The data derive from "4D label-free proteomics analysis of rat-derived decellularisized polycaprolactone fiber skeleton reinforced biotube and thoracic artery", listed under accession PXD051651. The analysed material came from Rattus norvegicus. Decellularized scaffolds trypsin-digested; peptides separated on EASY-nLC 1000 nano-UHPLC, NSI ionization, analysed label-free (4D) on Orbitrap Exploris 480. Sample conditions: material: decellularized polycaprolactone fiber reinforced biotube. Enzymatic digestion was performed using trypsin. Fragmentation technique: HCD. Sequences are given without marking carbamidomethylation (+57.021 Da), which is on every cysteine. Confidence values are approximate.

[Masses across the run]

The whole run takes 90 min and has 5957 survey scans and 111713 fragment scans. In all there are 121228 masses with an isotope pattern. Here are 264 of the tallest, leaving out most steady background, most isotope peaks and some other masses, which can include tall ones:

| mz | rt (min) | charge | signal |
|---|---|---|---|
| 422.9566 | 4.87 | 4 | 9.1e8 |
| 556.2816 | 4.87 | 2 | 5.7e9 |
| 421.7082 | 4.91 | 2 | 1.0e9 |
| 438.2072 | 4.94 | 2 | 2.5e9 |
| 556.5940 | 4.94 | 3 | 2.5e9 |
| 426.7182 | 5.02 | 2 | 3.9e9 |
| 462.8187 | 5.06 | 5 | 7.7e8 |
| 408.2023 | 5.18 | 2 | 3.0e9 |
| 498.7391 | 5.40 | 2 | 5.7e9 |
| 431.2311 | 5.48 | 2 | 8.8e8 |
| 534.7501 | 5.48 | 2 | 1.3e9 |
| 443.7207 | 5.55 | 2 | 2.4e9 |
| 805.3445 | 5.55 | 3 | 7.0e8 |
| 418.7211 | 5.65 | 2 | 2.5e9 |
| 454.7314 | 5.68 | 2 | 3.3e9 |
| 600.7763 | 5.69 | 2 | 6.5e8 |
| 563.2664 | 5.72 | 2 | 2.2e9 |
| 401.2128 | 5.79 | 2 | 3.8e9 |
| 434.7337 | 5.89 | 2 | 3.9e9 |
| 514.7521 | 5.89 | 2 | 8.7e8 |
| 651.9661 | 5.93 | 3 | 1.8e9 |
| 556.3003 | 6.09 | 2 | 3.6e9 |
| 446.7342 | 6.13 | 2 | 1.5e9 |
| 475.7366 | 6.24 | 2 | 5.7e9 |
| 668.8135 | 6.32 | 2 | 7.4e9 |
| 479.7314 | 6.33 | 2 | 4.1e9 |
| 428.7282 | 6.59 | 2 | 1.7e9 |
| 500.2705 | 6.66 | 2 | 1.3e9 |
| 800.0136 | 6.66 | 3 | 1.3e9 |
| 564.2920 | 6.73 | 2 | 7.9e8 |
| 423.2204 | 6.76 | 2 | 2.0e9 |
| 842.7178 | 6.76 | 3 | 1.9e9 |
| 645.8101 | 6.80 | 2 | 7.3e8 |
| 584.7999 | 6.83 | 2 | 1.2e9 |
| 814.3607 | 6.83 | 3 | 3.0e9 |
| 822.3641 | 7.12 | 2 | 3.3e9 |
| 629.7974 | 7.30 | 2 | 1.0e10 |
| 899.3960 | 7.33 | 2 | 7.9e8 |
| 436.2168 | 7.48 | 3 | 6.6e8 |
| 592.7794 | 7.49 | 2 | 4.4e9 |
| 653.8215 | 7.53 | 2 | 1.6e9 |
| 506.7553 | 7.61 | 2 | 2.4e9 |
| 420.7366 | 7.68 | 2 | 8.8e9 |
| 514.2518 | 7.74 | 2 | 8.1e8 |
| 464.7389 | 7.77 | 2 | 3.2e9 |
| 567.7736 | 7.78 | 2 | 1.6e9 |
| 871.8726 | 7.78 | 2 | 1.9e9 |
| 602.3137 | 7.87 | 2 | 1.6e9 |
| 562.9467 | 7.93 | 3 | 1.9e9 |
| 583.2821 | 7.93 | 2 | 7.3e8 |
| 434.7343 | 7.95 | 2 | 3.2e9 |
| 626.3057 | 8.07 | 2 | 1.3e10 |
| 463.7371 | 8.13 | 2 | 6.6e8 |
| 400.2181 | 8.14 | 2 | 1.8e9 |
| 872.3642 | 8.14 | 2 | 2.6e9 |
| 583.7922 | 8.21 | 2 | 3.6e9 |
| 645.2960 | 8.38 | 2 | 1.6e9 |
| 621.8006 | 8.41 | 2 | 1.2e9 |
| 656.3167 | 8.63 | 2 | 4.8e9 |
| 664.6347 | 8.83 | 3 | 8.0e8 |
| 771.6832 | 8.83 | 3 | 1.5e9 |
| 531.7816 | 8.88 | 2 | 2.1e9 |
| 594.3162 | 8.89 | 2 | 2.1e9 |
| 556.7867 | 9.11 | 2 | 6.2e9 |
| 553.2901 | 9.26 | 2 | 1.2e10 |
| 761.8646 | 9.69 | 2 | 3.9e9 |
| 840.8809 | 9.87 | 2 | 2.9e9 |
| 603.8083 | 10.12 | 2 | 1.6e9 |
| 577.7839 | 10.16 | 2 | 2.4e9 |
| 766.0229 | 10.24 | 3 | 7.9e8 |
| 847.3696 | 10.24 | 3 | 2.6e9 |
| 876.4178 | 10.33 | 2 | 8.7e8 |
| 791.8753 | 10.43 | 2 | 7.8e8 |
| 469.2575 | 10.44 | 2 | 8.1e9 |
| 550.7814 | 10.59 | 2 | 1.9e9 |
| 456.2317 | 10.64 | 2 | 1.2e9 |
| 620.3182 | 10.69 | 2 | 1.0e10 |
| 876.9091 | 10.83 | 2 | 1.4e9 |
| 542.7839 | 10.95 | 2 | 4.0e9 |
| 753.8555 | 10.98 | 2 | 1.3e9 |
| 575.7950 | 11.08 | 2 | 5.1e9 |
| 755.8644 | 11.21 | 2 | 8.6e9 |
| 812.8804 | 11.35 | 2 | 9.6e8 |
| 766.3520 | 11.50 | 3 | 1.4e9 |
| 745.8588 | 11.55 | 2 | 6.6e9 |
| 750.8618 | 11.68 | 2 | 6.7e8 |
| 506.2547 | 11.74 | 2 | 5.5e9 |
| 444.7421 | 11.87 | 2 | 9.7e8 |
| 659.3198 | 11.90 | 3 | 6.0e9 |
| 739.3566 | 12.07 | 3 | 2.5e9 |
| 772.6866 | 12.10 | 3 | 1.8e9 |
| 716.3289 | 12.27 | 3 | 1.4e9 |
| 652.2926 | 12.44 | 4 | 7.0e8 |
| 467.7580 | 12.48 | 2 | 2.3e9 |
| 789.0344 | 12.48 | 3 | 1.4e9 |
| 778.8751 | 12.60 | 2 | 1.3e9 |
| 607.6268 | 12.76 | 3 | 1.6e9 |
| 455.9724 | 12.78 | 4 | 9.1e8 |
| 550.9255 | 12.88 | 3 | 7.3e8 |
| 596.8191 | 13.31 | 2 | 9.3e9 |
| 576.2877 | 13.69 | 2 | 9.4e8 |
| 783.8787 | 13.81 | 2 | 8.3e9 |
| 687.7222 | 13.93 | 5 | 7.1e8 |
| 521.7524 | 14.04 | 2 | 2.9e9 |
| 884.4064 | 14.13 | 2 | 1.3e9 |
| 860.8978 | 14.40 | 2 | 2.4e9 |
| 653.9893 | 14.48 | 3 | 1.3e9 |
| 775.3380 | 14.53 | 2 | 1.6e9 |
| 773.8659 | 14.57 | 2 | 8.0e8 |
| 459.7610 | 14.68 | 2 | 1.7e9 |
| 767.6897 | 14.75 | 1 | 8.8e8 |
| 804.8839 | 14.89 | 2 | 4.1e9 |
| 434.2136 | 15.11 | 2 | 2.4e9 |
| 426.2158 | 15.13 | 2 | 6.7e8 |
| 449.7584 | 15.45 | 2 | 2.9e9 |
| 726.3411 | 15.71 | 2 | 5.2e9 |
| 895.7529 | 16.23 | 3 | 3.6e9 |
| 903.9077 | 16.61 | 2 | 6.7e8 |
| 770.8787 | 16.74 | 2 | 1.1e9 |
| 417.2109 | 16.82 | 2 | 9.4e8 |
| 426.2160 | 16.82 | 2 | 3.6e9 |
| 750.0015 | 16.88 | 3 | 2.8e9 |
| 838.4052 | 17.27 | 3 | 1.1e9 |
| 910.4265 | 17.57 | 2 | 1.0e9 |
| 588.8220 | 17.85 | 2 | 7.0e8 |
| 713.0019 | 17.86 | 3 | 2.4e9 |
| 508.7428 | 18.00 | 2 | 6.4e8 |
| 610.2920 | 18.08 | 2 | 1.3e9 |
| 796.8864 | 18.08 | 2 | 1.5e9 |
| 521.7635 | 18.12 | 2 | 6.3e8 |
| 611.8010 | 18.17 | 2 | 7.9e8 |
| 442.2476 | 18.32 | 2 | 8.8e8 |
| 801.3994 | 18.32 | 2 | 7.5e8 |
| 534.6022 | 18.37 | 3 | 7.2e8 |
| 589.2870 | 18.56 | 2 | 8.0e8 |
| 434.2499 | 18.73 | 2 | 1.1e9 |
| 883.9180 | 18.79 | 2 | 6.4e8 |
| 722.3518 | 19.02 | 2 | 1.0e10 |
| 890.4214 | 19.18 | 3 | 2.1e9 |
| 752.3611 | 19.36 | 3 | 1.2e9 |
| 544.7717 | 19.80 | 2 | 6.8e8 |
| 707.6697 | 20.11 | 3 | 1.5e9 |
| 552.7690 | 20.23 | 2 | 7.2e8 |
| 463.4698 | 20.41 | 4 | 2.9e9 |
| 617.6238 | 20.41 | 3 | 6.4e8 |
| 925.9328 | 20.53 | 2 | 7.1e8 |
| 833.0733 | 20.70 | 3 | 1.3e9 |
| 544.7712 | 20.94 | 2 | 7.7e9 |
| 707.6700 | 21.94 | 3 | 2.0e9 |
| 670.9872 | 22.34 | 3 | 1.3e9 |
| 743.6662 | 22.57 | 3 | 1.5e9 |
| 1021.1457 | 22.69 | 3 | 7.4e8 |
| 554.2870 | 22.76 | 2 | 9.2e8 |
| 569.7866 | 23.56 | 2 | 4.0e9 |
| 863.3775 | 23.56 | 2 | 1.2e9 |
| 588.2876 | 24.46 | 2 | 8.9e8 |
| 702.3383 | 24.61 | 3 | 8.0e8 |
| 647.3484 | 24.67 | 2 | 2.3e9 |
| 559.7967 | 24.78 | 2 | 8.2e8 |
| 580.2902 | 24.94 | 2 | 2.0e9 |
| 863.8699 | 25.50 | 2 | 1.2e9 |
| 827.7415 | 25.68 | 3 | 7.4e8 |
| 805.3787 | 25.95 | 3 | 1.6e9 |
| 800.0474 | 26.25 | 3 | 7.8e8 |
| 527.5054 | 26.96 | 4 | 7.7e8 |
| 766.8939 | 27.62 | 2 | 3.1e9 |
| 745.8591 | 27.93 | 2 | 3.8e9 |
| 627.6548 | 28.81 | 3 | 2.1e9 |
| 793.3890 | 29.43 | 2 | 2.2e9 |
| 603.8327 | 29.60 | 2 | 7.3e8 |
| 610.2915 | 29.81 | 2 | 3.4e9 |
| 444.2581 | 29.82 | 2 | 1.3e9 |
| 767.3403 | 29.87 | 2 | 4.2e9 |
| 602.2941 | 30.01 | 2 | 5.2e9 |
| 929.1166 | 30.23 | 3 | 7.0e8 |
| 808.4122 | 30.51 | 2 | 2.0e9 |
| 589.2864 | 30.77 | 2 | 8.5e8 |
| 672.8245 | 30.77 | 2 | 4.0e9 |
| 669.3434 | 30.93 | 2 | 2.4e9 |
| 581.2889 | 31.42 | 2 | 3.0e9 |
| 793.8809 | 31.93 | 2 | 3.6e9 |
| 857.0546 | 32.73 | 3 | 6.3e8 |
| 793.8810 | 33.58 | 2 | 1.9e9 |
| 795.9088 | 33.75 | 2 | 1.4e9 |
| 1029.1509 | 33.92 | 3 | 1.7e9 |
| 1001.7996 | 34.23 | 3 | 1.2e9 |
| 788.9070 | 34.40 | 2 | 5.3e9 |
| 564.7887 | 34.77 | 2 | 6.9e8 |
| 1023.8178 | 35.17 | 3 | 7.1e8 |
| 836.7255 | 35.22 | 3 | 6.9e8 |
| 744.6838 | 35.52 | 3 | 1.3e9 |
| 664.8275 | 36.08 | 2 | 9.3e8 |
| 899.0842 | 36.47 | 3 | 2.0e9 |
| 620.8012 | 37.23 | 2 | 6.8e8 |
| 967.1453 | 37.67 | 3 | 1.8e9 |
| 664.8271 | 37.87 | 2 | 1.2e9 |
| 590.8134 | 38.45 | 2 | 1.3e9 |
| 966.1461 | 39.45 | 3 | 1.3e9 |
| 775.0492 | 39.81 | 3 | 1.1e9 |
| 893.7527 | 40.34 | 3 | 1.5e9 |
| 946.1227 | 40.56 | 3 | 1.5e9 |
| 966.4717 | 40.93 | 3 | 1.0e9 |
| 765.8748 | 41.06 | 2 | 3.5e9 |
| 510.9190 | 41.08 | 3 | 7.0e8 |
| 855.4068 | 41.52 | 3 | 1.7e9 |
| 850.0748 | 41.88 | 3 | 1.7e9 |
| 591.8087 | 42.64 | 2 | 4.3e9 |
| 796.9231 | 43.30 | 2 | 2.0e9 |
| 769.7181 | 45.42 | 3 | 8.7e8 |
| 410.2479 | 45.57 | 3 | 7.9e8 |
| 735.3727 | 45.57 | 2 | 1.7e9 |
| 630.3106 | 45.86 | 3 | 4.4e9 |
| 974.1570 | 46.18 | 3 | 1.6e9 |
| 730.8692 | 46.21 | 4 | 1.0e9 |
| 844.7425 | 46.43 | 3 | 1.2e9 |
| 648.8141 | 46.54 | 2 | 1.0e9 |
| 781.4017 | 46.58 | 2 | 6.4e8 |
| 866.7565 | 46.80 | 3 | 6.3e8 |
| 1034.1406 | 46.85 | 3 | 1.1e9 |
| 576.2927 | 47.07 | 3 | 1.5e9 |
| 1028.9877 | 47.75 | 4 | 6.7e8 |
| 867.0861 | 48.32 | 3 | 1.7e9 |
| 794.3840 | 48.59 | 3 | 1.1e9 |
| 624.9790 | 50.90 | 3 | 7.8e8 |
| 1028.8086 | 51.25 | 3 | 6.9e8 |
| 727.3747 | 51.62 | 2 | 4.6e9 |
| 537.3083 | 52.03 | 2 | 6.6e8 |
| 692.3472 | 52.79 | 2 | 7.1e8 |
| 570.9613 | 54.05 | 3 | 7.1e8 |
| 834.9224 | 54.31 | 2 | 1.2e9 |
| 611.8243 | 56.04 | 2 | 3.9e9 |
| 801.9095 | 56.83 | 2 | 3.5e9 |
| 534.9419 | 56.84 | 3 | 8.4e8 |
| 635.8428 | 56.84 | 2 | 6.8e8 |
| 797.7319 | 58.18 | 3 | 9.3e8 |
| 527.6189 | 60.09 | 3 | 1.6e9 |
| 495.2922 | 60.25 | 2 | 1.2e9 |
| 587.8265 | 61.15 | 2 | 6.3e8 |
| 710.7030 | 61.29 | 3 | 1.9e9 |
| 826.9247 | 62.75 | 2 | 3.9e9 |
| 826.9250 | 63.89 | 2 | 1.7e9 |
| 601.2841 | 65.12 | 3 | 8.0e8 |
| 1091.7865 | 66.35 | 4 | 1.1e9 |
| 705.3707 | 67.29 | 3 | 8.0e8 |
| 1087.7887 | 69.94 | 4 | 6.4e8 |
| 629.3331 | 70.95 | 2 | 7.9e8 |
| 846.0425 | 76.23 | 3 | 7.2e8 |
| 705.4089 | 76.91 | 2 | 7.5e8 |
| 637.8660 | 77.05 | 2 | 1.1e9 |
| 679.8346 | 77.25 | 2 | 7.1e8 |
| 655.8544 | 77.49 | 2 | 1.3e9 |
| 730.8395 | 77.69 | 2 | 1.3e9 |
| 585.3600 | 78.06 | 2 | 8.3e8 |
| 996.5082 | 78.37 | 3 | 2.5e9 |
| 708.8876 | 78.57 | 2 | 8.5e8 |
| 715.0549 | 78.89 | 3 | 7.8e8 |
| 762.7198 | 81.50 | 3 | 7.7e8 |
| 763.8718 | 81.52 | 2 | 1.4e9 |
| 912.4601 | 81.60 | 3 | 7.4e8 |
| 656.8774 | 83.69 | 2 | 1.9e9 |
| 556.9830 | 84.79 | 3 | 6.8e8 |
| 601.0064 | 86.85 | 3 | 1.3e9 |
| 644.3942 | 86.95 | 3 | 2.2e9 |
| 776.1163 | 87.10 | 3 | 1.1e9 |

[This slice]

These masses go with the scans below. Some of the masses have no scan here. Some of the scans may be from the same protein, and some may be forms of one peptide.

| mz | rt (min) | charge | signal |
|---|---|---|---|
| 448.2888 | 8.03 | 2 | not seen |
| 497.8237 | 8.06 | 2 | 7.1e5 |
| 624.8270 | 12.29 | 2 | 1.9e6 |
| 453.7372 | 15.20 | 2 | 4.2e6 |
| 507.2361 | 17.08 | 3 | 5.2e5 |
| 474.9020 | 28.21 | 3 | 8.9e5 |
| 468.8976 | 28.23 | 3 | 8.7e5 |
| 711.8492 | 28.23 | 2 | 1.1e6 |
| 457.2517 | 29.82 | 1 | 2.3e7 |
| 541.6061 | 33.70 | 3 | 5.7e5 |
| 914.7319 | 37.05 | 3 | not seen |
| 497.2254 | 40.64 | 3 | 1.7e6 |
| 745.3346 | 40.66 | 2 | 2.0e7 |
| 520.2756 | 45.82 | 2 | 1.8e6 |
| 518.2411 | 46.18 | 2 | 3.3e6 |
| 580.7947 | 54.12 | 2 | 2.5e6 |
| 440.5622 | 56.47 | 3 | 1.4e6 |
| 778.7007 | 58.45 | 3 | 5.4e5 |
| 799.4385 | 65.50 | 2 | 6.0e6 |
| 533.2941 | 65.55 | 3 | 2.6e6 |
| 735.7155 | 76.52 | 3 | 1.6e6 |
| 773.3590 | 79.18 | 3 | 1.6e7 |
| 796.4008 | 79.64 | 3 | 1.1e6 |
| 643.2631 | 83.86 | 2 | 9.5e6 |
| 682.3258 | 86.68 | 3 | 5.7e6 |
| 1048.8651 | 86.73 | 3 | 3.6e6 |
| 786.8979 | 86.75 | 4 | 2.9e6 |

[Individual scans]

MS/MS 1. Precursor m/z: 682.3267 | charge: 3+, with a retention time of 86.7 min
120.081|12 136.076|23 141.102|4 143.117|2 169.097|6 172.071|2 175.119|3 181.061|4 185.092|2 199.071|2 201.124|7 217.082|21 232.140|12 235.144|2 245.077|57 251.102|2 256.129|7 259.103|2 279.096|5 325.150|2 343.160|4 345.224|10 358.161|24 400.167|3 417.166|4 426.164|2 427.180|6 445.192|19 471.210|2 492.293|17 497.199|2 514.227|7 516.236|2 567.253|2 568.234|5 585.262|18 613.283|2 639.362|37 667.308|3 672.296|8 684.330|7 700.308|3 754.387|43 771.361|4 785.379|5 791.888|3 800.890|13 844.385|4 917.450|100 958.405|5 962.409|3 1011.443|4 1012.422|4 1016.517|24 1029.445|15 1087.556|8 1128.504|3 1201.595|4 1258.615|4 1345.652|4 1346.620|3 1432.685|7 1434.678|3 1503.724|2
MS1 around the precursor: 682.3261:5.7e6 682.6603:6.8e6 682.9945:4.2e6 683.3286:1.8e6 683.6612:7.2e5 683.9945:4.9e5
Call: DELSPASSGNAVYDFFIGR
Confidence: very strong, 99%
Other candidates: nothing close
Source protein: Delta(14)-sterol reductase LBR (Lbr, A6JGK3)
Marked peaks: y1 175.119 | y2 232.140 | y3 345.224 | y4 492.293 | y5 639.362 | y6 754.387 | y7 917.450 | y8 1016.517 | y9 1087.556 | y10 1201.595 | y11 1258.615 | y12 1345.652 | y13 1432.685 | y14 1503.724 | y15^2 800.890 | b2 245.077 | b3 358.161 | b4 445.192 | b6 613.283 | b7 700.308 | b10 958.405 | b11 1029.445 | y15-H2O^2 791.888 | b4-H2O 427.180 | b11-H2O 1011.443 | b11-NH3 1012.422 | a2 217.082 | int. PA-CO 141.102 | int. PA 169.097 | int. GN 172.071 | int. SP 185.092 | int. LS 201.124 | int. YD-CO 251.102 | int. SPA 256.129 | int. SGN 259.103 | int. YD 279.096 | int. SPAS 343.160 | int. YDF 426.164 | int. PASSGN 514.227 | immonium F 120.081 | immonium Y 136.076

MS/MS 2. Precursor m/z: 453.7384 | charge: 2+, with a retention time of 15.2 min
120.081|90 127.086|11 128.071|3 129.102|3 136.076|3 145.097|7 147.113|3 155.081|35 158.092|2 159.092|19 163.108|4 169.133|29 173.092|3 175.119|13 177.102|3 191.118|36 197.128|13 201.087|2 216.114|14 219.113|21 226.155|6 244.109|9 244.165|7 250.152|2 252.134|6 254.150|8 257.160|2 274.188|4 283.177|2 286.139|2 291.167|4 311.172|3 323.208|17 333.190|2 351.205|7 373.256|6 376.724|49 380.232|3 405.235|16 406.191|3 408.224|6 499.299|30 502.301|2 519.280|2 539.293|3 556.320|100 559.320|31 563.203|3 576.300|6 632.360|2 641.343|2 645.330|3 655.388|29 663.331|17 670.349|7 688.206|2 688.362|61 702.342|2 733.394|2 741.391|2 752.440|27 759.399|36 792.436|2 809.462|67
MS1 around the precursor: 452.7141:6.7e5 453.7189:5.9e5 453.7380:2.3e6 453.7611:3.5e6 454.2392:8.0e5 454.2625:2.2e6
Call: FAEGEVVR
Confidence: very strong, 99%
Other candidates: nothing close
Source protein: Delta(14)-sterol reductase LBR (Lbr, A6JGK3)
Marked peaks: y1 175.119 | y2 274.188 | y3 373.256 | y4 502.301 | y5 559.320 | y6 688.362 | y7 759.399 | b2 219.113 | y1-NH3 158.092 | y2-NH3 257.160 | y6-H2O 670.349 | y7-H2O 741.391 | a2 191.118 | int. GEV 286.139 | immonium F 120.081

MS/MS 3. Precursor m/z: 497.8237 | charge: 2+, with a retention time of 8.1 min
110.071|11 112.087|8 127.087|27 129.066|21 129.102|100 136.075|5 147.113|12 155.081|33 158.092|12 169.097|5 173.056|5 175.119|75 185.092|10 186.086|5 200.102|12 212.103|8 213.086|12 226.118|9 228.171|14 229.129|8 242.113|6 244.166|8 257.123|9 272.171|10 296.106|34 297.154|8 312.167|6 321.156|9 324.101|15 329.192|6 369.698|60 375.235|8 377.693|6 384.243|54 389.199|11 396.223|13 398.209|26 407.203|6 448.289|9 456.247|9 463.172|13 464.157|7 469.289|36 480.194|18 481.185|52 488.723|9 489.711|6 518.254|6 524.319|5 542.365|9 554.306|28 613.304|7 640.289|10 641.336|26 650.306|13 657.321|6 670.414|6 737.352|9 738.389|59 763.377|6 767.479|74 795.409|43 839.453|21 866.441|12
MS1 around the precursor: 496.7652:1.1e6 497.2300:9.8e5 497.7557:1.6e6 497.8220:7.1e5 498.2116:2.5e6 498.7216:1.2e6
Call: VKPQAVKPK
Confidence: very strong, 99%
Other candidates: nothing close
Source protein: Large ribosomal subunit protein eL29 (Rpl29, P25886)
Marked peaks: y1 147.113 | y2 244.166 | y5 542.365 | y7 767.479 | y7^2 384.243 | y8^2 448.289 | b2 228.171 | b5 524.319 | y1-H2O 129.102

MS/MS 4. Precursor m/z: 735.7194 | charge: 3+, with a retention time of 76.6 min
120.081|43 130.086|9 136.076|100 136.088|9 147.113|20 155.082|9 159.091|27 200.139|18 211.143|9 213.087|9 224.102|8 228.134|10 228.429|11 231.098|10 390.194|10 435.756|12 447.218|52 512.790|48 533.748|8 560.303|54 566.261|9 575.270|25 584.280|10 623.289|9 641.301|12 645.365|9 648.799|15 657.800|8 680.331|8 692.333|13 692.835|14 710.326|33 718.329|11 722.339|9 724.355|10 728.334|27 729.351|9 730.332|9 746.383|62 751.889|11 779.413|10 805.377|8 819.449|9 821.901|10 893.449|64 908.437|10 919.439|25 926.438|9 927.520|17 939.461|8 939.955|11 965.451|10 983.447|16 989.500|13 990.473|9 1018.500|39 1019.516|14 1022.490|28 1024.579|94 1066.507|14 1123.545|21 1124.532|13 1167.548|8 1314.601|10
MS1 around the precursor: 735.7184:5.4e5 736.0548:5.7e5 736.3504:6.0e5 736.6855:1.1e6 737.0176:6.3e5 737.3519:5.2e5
Call: YPGITLCNVYPGPVQSNVVK
Confidence: strong, 90%
Other candidates: nothing close
Source protein: Dehydrogenase/reductase 7 (Dhrs7, D4A0T8)
Marked peaks: y1 147.113 | y8^2 435.756 | y9 927.520 | y10 1024.579 | y10^2 512.790 | b6 645.365 | b7 805.377 | b8 919.439 | b9 1018.500 | y1-NH3 130.086 | immonium Y 136.076
Probable second peptide in the scan: EGFGHLSPTGTTEFWLGNEK/3 at m/z 736.35, with y4 447.218 | y5 560.303 | b6 641.301 | b7 728.334 | y6 746.383 | y7 893.449 | b9 926.438 | y8 1022.490 | y9 1123.545 | b13 1314.601

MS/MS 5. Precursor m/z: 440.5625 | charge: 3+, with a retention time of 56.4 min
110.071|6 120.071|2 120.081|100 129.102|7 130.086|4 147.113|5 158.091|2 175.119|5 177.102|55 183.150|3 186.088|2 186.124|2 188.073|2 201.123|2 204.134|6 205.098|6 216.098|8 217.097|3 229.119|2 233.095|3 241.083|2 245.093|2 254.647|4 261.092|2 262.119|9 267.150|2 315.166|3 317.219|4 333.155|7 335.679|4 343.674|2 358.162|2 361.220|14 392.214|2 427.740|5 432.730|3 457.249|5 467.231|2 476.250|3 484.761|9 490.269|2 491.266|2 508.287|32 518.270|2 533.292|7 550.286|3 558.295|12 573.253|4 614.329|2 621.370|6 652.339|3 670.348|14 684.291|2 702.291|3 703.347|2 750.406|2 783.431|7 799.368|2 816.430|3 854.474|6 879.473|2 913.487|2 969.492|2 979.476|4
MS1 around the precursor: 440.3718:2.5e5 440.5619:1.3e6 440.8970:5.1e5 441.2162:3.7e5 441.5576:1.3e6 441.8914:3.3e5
Call: GFFNALHSELGK
Confidence: very strong, 99%
Other candidates: nothing close
Source protein: Dehydrogenase/reductase 7 (Dhrs7, D4A0T8)
Marked peaks: y1 147.113 | y2 204.134 | y3 317.219 | y5 533.292 | y5^2 267.150 | y6 670.348 | y6^2 335.679 | y7 783.431 | y8 854.474 | y8^2 427.740 | y9^2 484.761 | y10^2 558.295 | b2 205.098 | y1-H2O 129.102 | y1-NH3 130.086 | y2-H2O 186.124 | y6-H2O 652.339 | y9-NH3^2 476.250 | a2 177.102 | int. NA-CO 158.091 | int. NA 186.088 | int. FN 262.119 | int. FNA 333.155 | immonium H 110.071 | immonium F 120.081

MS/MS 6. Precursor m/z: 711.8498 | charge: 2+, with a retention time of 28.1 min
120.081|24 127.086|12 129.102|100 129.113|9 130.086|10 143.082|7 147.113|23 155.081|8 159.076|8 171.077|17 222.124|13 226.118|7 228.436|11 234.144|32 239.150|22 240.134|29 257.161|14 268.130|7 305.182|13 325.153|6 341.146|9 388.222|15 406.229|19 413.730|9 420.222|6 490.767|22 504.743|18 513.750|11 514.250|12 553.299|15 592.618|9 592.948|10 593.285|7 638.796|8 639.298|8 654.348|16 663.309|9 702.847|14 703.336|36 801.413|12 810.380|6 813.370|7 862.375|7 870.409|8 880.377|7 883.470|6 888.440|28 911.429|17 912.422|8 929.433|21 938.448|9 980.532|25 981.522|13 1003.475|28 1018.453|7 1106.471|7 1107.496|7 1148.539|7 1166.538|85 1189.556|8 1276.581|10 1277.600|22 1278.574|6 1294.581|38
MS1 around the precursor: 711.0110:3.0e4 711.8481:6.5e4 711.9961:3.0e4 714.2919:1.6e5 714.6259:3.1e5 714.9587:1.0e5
Call: KQYDSFTFTASK
Confidence: very strong, 99%
Other candidates: nothing close
Source protein: Transmembrane emp24 domain-containing protein 7 (Tmed7, D3ZTX0)
Marked peaks: y1 147.113 | y2 234.144 | y3 305.182 | y4 406.229 | y5 553.299 | y6 654.348 | y7 801.413 | y8 888.440 | y9 1003.475 | y10 1166.538 | y11 1294.581 | b2 257.161 | b3 420.222 | b7 870.409 | b10 1189.556 | b11 1276.581 | b11^2 638.796 | y1-H2O 129.102 | y1-NH3 130.086 | y4-H2O 388.222 | y10-H2O 1148.539 | y11-NH3^2 639.298 | b2-H2O 239.150 | b2-NH3 240.134 | p-H2O^2 702.847 | p-NH3^2 703.336 | int. AS 159.076 | immonium F 120.081

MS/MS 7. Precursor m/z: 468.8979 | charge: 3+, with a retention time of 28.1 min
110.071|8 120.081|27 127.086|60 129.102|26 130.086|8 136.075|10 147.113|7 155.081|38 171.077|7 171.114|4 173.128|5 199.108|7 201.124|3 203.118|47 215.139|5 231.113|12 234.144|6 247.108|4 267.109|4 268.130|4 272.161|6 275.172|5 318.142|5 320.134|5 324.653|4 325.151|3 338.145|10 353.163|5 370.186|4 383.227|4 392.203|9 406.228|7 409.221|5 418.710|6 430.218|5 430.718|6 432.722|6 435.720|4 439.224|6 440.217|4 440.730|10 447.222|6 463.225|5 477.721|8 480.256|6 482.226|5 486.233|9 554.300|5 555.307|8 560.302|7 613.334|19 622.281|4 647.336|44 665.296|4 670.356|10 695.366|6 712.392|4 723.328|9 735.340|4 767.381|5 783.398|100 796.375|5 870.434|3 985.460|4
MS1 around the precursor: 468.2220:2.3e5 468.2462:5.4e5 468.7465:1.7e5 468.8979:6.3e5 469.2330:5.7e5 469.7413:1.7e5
Against scan 6, this peptide measures about 18.01 Da lighter. The peaks in common include that scan's y1, y2 and y4. Shifted by that mass: that scan's y7 to 783.398, y8 to 870.434, y9 to 985.460.
Call: KQYDSFT(-18.01)FTASK
Confidence: moderate, 80%
Other candidates: nothing close
Source protein: Transmembrane emp24 domain-containing protein 7 (Tmed7, D3ZTX0), if the peptide is right
Marked peaks: y1 147.113 | y2 234.144 | y4 406.228 | y7 783.398 | y7^2 392.203 | y8 870.434 | y8^2 435.720 | y9 985.460 | b4^2 268.130 | b5 622.281 | y1-H2O 129.102 | y1-NH3 130.086 | b2-H2O^2 120.081 | p-NH3^3 463.225 | int. SFT(-18.01) 318.142 | immonium Y 136.075

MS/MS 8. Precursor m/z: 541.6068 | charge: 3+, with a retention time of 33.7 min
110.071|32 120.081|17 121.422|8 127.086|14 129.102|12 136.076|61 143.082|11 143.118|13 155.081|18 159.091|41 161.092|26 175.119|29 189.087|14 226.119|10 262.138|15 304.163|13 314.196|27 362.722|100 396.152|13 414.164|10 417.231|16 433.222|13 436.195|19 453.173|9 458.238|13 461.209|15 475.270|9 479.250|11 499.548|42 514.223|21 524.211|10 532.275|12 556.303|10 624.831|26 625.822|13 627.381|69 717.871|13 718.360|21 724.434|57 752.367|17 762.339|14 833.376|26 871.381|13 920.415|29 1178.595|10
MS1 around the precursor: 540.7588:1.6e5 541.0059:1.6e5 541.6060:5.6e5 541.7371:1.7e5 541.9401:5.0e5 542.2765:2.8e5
Call: STWHYSHPPLLER
Confidence: very strong, 99%
Other candidates: nothing close
Source protein: CAAX prenyl protease (Zmpste24, A6IS04)
Marked peaks: y1 175.119 | y2 304.163 | y5 627.381 | y5^2 314.196 | y6 724.434 | y6^2 362.722 | y9^2 556.303 | y10^2 624.831 | y11^2 717.871 | b2 189.087 | a2 161.092 | immonium H 110.071 | immonium Y 136.076 | immonium W 159.091

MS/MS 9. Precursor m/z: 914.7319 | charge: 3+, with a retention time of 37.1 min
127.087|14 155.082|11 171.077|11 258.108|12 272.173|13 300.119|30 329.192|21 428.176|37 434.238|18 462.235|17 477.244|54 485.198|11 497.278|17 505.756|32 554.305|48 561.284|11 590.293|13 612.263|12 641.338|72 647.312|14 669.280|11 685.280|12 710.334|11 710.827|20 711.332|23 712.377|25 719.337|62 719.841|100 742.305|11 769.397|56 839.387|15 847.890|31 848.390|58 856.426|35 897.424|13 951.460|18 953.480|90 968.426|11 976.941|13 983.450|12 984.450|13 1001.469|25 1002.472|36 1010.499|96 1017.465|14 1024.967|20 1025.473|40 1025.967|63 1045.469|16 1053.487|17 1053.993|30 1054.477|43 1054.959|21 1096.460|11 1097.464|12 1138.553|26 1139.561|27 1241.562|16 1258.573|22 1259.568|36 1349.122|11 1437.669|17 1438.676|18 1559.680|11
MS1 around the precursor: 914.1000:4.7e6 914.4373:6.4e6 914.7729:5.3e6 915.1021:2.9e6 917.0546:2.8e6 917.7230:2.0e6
Call: unknown

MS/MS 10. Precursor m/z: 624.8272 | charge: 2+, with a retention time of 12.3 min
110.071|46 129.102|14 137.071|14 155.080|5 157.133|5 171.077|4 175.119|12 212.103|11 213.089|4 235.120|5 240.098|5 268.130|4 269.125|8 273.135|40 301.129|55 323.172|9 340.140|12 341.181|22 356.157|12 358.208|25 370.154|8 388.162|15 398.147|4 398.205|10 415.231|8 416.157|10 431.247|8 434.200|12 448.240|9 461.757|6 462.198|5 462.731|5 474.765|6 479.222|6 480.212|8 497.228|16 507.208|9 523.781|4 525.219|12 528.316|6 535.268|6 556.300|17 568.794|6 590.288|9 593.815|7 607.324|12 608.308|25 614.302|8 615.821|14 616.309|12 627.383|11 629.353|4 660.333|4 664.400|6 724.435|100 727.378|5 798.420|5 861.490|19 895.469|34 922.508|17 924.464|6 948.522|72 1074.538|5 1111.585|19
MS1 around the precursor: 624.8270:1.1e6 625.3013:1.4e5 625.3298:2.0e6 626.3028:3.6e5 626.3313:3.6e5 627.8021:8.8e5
Relative to scan 8, this peptide measures about 374.16 Da lighter. Recurring here: scan 8's y1, y5, y6 and y9^2.
Call: HYSHPPLLER
Confidence: very strong, 99%
Other candidates: nothing close
Source protein: CAAX prenyl protease (Zmpste24, A6IS04)
Marked peaks: y1 175.119 | y5 627.383 | y6 724.435 | y7 861.490 | y7^2 431.247 | y8 948.522 | y8^2 474.765 | y9 1111.585 | y9^2 556.300 | b2 301.129 | b3 388.162 | b4 525.219 | b9 1074.538 | b3-H2O 370.154 | b4-H2O 507.208 | a2 273.135 | a4 497.228 | p-H2O^2 615.821 | p-NH3^2 616.309 | int. HP 235.120 | immonium H 110.071

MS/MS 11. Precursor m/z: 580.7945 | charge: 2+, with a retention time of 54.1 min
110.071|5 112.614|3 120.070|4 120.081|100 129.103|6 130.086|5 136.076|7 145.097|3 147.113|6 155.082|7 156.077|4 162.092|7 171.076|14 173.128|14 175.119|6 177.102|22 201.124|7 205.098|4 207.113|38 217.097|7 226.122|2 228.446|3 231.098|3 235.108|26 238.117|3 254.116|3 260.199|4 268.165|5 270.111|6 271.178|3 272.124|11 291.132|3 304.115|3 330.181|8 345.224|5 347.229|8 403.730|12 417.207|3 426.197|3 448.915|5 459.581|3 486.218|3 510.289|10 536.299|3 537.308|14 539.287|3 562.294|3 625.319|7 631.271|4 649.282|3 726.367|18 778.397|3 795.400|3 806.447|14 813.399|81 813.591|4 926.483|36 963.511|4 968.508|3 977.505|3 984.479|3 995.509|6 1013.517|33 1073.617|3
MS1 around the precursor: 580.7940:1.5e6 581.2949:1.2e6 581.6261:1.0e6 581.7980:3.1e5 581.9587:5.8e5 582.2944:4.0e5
Call: FSISTDYSLK
Confidence: very strong, 99%
Other candidates: nothing close
Source protein: Serine protease inhibitor A3L (Serpina3l, P05544)
Marked peaks: y1 147.113 | y2 260.199 | y3 347.229 | y4 510.289 | y5 625.319 | y6 726.367 | y7 813.399 | y8 926.483 | y9 1013.517 | b2 235.108 | y1-H2O 129.103 | y1-NH3 130.086 | y9-H2O 995.509 | b2-H2O 217.097 | b3-H2O 330.181 | a2 207.113 | int. SI-CO 173.128 | int. SI 201.124 | int. STD 304.115 | immonium F 120.081 | immonium Y 136.076

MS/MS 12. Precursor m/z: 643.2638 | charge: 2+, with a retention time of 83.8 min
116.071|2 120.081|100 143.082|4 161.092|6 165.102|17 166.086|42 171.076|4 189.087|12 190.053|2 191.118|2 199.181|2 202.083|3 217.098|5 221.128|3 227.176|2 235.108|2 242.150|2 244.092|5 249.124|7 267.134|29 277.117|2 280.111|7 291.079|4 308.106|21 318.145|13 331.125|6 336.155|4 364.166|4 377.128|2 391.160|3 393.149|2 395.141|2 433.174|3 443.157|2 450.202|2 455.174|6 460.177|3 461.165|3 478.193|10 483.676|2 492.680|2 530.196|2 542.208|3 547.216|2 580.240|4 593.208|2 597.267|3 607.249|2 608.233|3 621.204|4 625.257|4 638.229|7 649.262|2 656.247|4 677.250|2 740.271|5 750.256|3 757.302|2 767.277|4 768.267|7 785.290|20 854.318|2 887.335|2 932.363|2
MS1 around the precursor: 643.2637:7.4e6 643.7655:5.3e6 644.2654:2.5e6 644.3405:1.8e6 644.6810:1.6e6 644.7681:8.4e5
Call: FCFSNEFSTF
Confidence: very strong, 99%
Other candidates: nothing close
Source protein: Transmembrane emp24 domain-containing protein 7 (Tmed7, D3ZTX0) (or a close relative)
Marked peaks: y1 166.086 | y2 267.134 | b2 308.106 | b3 455.174 | b4 542.208 | b5 656.247 | b6 785.290 | b7 932.363 | y2-H2O 249.124 | y3-H2O 336.155 | b6-H2O 767.277 | b6-NH3 768.267 | a2 280.111 | a6 757.302 | int. ST-CO 161.092 | int. ST-H2O 171.076 | int. ST 189.087 | int. SN 202.083 | int. FS-H2O 217.098 | int. FS 235.108 | int. NE 244.092 | int. EF 277.117 | int. SNE 331.125 | int. CFS-H2O 377.128 | int. NEF 391.160 | int. CFS 395.141 | int. FSNE 478.193 | immonium F 120.081

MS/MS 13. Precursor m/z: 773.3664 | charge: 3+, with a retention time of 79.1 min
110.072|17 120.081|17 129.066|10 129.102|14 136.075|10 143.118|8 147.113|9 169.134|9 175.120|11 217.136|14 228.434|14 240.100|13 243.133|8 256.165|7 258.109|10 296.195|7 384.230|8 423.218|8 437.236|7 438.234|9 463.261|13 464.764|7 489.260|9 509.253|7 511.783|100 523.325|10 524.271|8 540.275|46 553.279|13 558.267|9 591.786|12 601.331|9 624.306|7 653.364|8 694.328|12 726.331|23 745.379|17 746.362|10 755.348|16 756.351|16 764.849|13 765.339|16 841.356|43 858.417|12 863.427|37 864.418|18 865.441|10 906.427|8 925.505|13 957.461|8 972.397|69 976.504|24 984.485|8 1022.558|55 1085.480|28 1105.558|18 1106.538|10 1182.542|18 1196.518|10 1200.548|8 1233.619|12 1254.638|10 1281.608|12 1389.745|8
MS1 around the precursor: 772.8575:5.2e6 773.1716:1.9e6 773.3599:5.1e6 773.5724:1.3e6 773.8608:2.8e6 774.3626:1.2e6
Call: TTTHVPPELEQIMDSDTFEK
Confidence: very strong, 99%
Other candidates: nothing close
Source protein: CAAX prenyl protease (Zmpste24, A6IS04)
Marked peaks: y1 147.113 | y3 423.218 | y4 524.271 | y6 726.331 | y7 841.356 | y8 972.397 | y9 1085.480 | b5 540.275 | b8 863.427 | b9 976.504 | b10 1105.558 | b10^2 553.279 | b11 1233.619 | y1-H2O 129.102 | y10-NH3 1196.518 | int. PPEL 437.236 | immonium H 110.072 | immonium F 120.081

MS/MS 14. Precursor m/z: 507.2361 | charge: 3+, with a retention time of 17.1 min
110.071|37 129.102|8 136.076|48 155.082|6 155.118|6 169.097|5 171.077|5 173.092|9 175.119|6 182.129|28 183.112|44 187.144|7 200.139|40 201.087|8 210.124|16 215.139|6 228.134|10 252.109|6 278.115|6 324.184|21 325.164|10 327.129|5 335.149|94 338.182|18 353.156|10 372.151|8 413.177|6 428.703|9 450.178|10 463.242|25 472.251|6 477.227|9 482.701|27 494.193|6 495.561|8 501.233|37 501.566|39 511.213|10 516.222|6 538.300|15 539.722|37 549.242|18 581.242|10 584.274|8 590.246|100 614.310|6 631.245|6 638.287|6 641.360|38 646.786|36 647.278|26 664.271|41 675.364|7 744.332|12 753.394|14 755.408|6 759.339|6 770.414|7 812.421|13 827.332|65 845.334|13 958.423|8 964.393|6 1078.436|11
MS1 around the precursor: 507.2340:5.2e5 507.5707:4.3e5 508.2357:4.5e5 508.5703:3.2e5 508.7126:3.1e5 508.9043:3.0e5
Call: QVITGGHYDVDCR
Confidence: very strong, 99%
Other candidates: nothing close
Source protein: Transmembrane emp24 domain-containing protein 7 (Tmed7, D3ZTX0)
Marked peaks: y1 175.119 | y2 335.149 | y3 450.178 | y4 549.242 | y5 664.271 | y6 827.332 | y7 964.393 | y7^2 482.701 | y8^2 511.213 | y9 1078.436 | y9^2 539.722 | y10^2 590.246 | y11^2 646.786 | b2 228.134 | y10-H2O^2 581.242 | b2-H2O 210.124 | b6-H2O 538.300 | b7-H2O 675.364 | b7-H2O^2 338.182 | b9-H2O^2 477.227 | b11-H2O^2 584.274 | a2 200.139 | p-H2O^3 501.233 | p-NH3^3 501.566 | int. IT-CO 187.144 | int. IT 215.139 | int. GGH 252.109 | int. TGGH 353.156 | immonium H 110.071 | immonium Y 136.076

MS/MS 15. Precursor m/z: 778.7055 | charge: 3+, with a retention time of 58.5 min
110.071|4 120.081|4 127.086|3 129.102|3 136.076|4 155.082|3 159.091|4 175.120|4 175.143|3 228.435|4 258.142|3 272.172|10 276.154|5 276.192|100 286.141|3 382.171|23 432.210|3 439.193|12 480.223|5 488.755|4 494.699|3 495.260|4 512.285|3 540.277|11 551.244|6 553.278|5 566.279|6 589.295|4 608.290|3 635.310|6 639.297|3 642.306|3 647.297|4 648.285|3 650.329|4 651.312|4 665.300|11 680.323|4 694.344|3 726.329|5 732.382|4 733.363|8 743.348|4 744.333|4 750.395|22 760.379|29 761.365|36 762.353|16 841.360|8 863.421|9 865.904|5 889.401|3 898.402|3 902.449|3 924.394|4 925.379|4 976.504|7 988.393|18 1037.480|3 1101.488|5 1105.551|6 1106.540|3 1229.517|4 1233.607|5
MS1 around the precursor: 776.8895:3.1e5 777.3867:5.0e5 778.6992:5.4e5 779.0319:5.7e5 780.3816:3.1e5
Relative to scan 13, the neutral mass is about 16.02 Da heavier. The peaks in common include that scan's b5, b8, b9, b10, b10^2, b11, y6 and y7. Shifted by that mass: that scan's y8 to 988.393, y9 to 1101.488.
Call: TTTHVPPELEQIM(+15.99)DSDTFEK
Confidence: strong, 90%
Other candidates: nothing close
Source protein: CAAX prenyl protease (Zmpste24, A6IS04)
Marked peaks: y2 276.154 | y5 639.297 | y6 726.329 | y7 841.360 | y8 988.393 | y8^2 494.699 | y9 1101.488 | y9^2 551.244 | y10 1229.517 | b5 540.277 | b8 863.421 | b8^2 432.210 | b9 976.504 | b9^2 488.755 | b10 1105.551 | b10^2 553.278 | b11 1233.607 | y1-H2O 129.102 | y2-H2O 258.142 | y8-CH4SO 924.394 | y9-CH4SO 1037.480 | y15-NH3^2 889.401 | b3-H2O 286.141 | a5 512.285 | int. PPELE 566.279 | immonium H 110.071 | immonium F 120.081

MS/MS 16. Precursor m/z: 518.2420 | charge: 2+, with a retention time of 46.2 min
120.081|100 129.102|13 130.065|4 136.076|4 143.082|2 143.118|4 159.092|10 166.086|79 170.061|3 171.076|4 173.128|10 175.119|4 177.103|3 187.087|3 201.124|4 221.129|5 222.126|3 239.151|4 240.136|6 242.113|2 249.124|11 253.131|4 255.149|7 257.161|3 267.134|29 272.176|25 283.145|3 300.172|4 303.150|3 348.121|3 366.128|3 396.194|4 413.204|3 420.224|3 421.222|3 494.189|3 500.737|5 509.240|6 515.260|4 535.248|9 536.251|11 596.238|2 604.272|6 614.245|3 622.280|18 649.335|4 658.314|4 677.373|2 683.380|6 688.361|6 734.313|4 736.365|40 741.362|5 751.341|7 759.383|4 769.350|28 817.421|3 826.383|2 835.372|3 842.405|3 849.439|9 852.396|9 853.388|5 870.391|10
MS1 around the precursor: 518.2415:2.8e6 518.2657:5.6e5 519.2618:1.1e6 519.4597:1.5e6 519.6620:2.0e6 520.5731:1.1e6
Compared with scan 6, the neutral mass is about 387.22 Da lighter. Shared peaks include that scan's b2, b3 and b7. Moved by the same mass: that scan's y5 to 166.086 (y1 here), y6 to 267.134 (y2 here).
Call: KQYDSFTF
Confidence: very strong, 99%
Other candidates: nothing close
Source protein: Transmembrane emp24 domain-containing protein 7 (Tmed7, D3ZTX0)
Marked peaks: y1 166.086 | y2 267.134 | b2 257.161 | b3 420.224 | b4 535.248 | b5 622.280 | b6 769.350 | b7 870.391 | y2-H2O 249.124 | y3-H2O 396.194 | b2-H2O 239.151 | b2-NH3 240.136 | b5-H2O 604.272 | b6-H2O 751.341 | b7-H2O 852.396 | a7 842.405 | p-H2O^2 509.240 | int. YDS-H2O 348.121 | int. YDS 366.128 | int. QYDS 494.189 | immonium F 120.081 | immonium Y 136.076

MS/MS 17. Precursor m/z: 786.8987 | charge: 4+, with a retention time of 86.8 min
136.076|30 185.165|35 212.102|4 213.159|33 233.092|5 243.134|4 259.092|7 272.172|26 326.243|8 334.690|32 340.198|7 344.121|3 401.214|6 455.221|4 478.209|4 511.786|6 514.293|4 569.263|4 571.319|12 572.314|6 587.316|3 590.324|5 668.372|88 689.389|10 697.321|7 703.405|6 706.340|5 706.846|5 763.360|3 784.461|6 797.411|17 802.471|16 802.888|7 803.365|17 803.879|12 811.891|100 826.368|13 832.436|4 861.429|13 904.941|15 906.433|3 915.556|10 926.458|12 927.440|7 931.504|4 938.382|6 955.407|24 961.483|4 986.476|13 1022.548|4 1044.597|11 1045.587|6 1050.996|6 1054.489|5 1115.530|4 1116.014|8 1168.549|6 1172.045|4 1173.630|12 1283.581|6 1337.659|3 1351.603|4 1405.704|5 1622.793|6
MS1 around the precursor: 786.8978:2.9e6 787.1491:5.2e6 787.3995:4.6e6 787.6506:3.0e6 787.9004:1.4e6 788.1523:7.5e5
Call: IVLFDTLLEEYSVPNKDNQEEPGLEPR
Confidence: very strong, 99%
Other candidates: nothing close
Source protein: CAAX prenyl protease (Zmpste24, A6IS04)
Marked peaks: y2 272.172 | y3 401.214 | y4 514.293 | y5 571.319 | y6 668.372 | y6^2 334.690 | y7 797.411 | y8 926.458 | y10 1168.549 | y11 1283.581 | y12^2 706.340 | y13^2 763.360 | y14 1622.793 | y14^2 811.891 | y15^2 861.429 | y16^2 904.941 | y17^2 986.476 | y18^2 1050.996 | y19^2 1115.530 | y20^2 1172.045 | b2 213.159 | b3 326.243 | b6 689.389 | b7 802.471 | b8 915.556 | b9 1044.597 | b10 1173.630 | b16^2 931.504 | y8-NH3^2 455.221 | y14-H2O^2 802.888 | y14-NH3^2 803.365 | b7-H2O 784.461 | b12-H2O 1405.704 | a2 185.165 | int. PN 212.102 | int. LE 243.134 | int. EE 259.092 | int. PNK 340.198 | int. PNKDN 569.263 | int. PNKDNQ 697.321 | immonium Y 136.076 | y12^2 M+1 706.846

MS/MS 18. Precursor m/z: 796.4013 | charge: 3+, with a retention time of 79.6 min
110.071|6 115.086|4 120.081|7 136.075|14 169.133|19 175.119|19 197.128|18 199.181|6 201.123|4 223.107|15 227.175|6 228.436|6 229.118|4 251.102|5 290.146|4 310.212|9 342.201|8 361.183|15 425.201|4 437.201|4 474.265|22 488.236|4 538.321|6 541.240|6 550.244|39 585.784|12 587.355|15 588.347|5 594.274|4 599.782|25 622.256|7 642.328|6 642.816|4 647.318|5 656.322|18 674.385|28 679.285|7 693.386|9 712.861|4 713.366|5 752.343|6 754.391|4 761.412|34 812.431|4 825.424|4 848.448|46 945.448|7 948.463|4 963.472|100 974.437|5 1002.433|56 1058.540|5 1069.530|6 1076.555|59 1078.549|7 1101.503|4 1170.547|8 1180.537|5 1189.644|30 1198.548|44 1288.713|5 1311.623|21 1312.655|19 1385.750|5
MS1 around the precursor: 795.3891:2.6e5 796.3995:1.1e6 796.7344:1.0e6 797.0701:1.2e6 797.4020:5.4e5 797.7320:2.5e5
Call: SYSFHGPPEPVLLDSSSILADR
Confidence: very strong, 99%
Other candidates: nothing close
Source protein: Protein transport protein SEC23 (Sec23b, A0A8I5ZKS5)
Marked peaks: y1 175.119 | y2 290.146 | y3 361.183 | y4 474.265 | y5 587.355 | y6 674.385 | y7 761.412 | y8 848.448 | y9 963.472 | y10 1076.555 | y11 1189.644 | y12 1288.713 | y13 1385.750 | y13^2 693.386 | b2 251.102 | b5 622.256 | b6 679.285 | b8^2 437.201 | b9 1002.433 | b10^2 550.244 | b11 1198.548 | b11^2 599.782 | b12 1311.623 | b12^2 656.322 | b13^2 712.861 | y9-H2O 945.448 | y10-H2O 1058.540 | b10-H2O^2 541.240 | b11-H2O 1180.537 | b12-H2O^2 647.318 | b18-H2O^2 948.463 | a2 223.107 | a9 974.437 | int. PV-CO 169.133 | int. PV 197.128 | int. LL-CO 199.181 | int. SI 201.123 | int. LL 227.175 | int. LD 229.118 | int. PVL 310.212 | int. LLD 342.201 | int. PVLLD 538.321 | immonium H 110.071 | immonium F 120.081 | immonium Y 136.075 | b13^2 M+1 713.366

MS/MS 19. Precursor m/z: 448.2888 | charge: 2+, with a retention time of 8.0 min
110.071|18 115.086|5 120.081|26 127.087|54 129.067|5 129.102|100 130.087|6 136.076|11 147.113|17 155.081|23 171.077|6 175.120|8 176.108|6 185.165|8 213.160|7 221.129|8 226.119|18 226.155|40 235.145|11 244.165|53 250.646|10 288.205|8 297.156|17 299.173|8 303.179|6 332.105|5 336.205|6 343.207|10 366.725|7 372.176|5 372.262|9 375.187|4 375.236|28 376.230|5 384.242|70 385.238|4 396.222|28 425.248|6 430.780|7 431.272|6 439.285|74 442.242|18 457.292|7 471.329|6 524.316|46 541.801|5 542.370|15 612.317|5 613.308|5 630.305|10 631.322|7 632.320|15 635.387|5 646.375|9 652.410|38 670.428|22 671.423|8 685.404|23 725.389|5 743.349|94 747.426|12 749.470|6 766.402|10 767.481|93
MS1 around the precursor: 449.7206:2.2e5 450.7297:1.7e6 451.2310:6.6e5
Relative to scan 3, the neutral mass is about 99.07 Da lighter. The peaks in common include scan 3's y1, y2, y5, y7 and y7^2. Moved by the same mass: scan 3's b5 to 425.248 (b4 here).
Call: KPQAVKPK
Confidence: very strong, 99%
Other candidates: nothing close
Source protein: Large ribosomal subunit protein eL29 (Rpl29, P25886)
Marked peaks: y1 147.113 | y2 244.165 | y3 372.262 | y4 471.329 | y5 542.370 | y6 670.428 | y7 767.481 | y7^2 384.242 | b2 226.155 | b4 425.248 | b5 524.316 | b6 652.410 | b7 749.470 | b7^2 375.236 | y1-H2O 129.102 | y1-NH3 130.087 | b3-H2O 336.205 | b6-NH3 635.387 | b7-NH3^2 366.725 | p-H2O^2 439.285 | int. PQ 226.119 | int. PQA 297.156 | int. QAV 299.173 | int. PQAV 396.222

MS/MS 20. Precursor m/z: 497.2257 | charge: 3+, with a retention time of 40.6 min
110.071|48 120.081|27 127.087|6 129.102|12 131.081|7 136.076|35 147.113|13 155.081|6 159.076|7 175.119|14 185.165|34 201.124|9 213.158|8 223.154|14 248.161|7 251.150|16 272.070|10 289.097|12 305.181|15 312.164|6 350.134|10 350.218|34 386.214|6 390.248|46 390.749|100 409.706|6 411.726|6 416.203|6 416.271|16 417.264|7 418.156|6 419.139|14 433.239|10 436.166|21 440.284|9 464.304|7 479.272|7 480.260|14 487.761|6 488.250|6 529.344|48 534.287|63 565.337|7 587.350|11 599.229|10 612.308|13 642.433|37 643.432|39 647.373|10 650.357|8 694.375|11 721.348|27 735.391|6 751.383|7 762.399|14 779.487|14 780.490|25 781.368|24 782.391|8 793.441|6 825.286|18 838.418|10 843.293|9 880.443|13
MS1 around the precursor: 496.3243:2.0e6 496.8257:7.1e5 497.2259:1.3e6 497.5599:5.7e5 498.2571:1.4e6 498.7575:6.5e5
Call: QCFYEDITQGTK
Confidence: very strong, 99%
Other candidates: nothing close
Source protein: Transmembrane emp24 domain-containing protein 7 (Tmed7, D3ZTX0)
Marked peaks: y1 147.113 | y2 248.161 | y3 305.181 | y4 433.239 | y5 534.287 | y6 647.373 | y7 762.399 | b2 289.097 | b3 436.166 | b4 599.229 | b6 843.293 | y1-H2O 129.102 | b2-NH3 272.070 | b3-H2O 418.156 | b3-NH3 419.139 | b6-H2O 825.286 | immonium F 120.081 | immonium Y 136.076
Probable second peptide in the scan: LVHIIGALR/2 at m/z 496.32, with y1 175.119 | b2 213.158 | b3 350.218 | y5 529.344 | y6 642.433 | y7 779.487

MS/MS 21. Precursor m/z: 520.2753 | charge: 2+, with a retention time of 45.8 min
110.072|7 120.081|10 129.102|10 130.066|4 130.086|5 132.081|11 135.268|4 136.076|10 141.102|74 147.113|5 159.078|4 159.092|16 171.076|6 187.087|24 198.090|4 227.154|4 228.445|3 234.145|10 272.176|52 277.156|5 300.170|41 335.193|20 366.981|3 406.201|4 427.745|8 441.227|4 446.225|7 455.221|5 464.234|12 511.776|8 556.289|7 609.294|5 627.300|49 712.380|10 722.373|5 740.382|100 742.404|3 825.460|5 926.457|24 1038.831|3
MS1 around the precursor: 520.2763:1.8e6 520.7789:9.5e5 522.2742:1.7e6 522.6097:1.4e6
Call: LWIYETSK
Confidence: very strong, 99%
Other candidates: nothing close
Source protein: Ig-like domain-containing protein (A0ABK0LPM5)
Marked peaks: y1 147.113 | y2 234.145 | y3 335.193 | y4 464.234 | y5 627.300 | y6 740.382 | y7 926.457 | b2 300.170 | y1-H2O 129.102 | y1-NH3 130.086 | y4-H2O 446.225 | y5-H2O 609.294 | y6-H2O 722.373 | y7-NH3^2 455.221 | a2 272.176 | int. IY 277.156 | immonium Y 136.076 | immonium W 159.092

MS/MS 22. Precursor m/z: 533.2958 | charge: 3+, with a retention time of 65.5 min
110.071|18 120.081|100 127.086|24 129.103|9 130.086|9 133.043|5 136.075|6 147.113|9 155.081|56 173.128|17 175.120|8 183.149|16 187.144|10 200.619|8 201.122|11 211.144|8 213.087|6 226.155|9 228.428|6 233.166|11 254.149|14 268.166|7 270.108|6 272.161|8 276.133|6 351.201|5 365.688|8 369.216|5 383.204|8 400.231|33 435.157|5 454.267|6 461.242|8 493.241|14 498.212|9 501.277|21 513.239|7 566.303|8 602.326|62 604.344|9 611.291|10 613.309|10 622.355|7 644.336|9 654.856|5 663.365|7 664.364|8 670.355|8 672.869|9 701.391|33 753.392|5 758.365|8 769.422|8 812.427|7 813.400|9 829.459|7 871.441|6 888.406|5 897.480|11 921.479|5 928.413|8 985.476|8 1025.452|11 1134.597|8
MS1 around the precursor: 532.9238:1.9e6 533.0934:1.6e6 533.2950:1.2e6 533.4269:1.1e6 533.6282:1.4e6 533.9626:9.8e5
Call: GPVPLGTFQVTTPQR
Confidence: very strong, 99%
Other candidates: nothing close
Source protein: Delta(14)-sterol reductase LBR (Lbr, A6JGK3)
Marked peaks: y1 175.120 | y3 400.231 | y3^2 200.619 | y4 501.277 | y5 602.326 | y6 701.391 | y7 829.459 | y10 1134.597 | y12^2 672.869 | b2 155.081 | b3 254.149 | b4 351.201 | b7 622.355 | b8 769.422 | b9 897.480 | y3-NH3 383.204 | y7-NH3 812.427 | y12-NH3^2 664.364 | b7-H2O 604.344 | a2 127.086 | a3 226.155 | int. VT-CO 173.128 | int. PL-CO 183.149 | int. VT 201.122 | int. PL 211.144 | int. PLG 268.166 | int. LGT 272.161 | int. FQ 276.133 | int. PLGT 369.216 | int. PLGTFQ 644.336 | immonium F 120.081

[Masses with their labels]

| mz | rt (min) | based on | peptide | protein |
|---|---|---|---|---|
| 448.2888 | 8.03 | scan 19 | KPQAVKPK | Rpl29 |
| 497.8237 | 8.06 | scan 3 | VKPQAVKPK | Rpl29 |
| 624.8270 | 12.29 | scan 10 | HYSHPPLLER | Zmpste24 |
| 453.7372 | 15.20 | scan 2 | FAEGEVVR | Lbr |
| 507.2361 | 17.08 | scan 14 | QVITGGHYDVDCR | Tmed7 |
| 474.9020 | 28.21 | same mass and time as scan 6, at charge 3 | KQYDSFTFTASK | Tmed7 |
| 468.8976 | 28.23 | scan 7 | KQYDSFT(-18.01)FTASK (uncertain) | Tmed7, if the peptide is right |
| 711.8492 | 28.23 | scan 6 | KQYDSFTFTASK | Tmed7 |
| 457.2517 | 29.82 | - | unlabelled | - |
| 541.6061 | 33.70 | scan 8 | STWHYSHPPLLER | Zmpste24 |
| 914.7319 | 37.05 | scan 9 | unlabelled | - |
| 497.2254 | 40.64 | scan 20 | QCFYEDITQGTK | Tmed7 |
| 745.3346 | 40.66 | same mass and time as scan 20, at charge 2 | QCFYEDITQGTK | Tmed7 |
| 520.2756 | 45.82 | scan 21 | LWIYETSK | Ig-like domain-containing protein (A0ABK0LPM5) |
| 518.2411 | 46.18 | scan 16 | KQYDSFTF | Tmed7 |
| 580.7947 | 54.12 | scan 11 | FSISTDYSLK | Serpina3l |
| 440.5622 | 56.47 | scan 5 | GFFNALHSELGK | Dhrs7 |
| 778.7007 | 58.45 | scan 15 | TTTHVPPELEQIM(+15.99)DSDTFEK | Zmpste24 |
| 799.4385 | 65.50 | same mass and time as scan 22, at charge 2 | GPVPLGTFQVTTPQR | Lbr |
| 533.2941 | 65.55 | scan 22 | GPVPLGTFQVTTPQR | Lbr |
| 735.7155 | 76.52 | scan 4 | YPGITLCNVYPGPVQSNVVK | Dhrs7 |
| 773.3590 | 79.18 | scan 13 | TTTHVPPELEQIMDSDTFEK | Zmpste24 |
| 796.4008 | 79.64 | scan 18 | SYSFHGPPEPVLLDSSSILADR | Sec23b |
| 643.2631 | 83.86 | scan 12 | FCFSNEFSTF | Tmed7 (or a close relative) |
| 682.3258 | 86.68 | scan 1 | DELSPASSGNAVYDFFIGR | Lbr |
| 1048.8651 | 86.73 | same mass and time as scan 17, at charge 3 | IVLFDTLLEEYSVPNKDNQEEPGLEPR | Zmpste24 |
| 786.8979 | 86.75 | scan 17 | IVLFDTLLEEYSVPNKDNQEEPGLEPR | Zmpste24 |

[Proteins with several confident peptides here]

- Scans 1, 2 and 22: 3 peptides of Delta(14)-sterol reductase LBR (Lbr, A6JGK3). These scans cover residues 6-13, 196-210 and 360-378 of its 621 residues.
- Scans 3 and 19: 2 peptides of Large ribosomal subunit protein eL29 (Rpl29, P25886). These scans cover residues 76-84 of its 156 residues.
- Scans 4 and 5: 2 peptides of Dehydrogenase/reductase 7 (Dhrs7, D4A0T8). These scans cover residues 212-243 of its 338 residues.
- Scans 6, 12, 14, 16 and 20: 5 peptides of Transmembrane emp24 domain-containing protein 7 (Tmed7, D3ZTX0). These scans cover residues 49-60, 66-78, 93-104 and 110-119 of its 226 residues. 1 of the peptides could also come from a close relative. Scan 7 may belong here too.
- Scans 8, 10, 13, 15 and 17: 4 peptides of CAAX prenyl protease (Zmpste24, A6IS04). These scans cover residues 47-66, 277-303 and 453-465 of its 475 residues.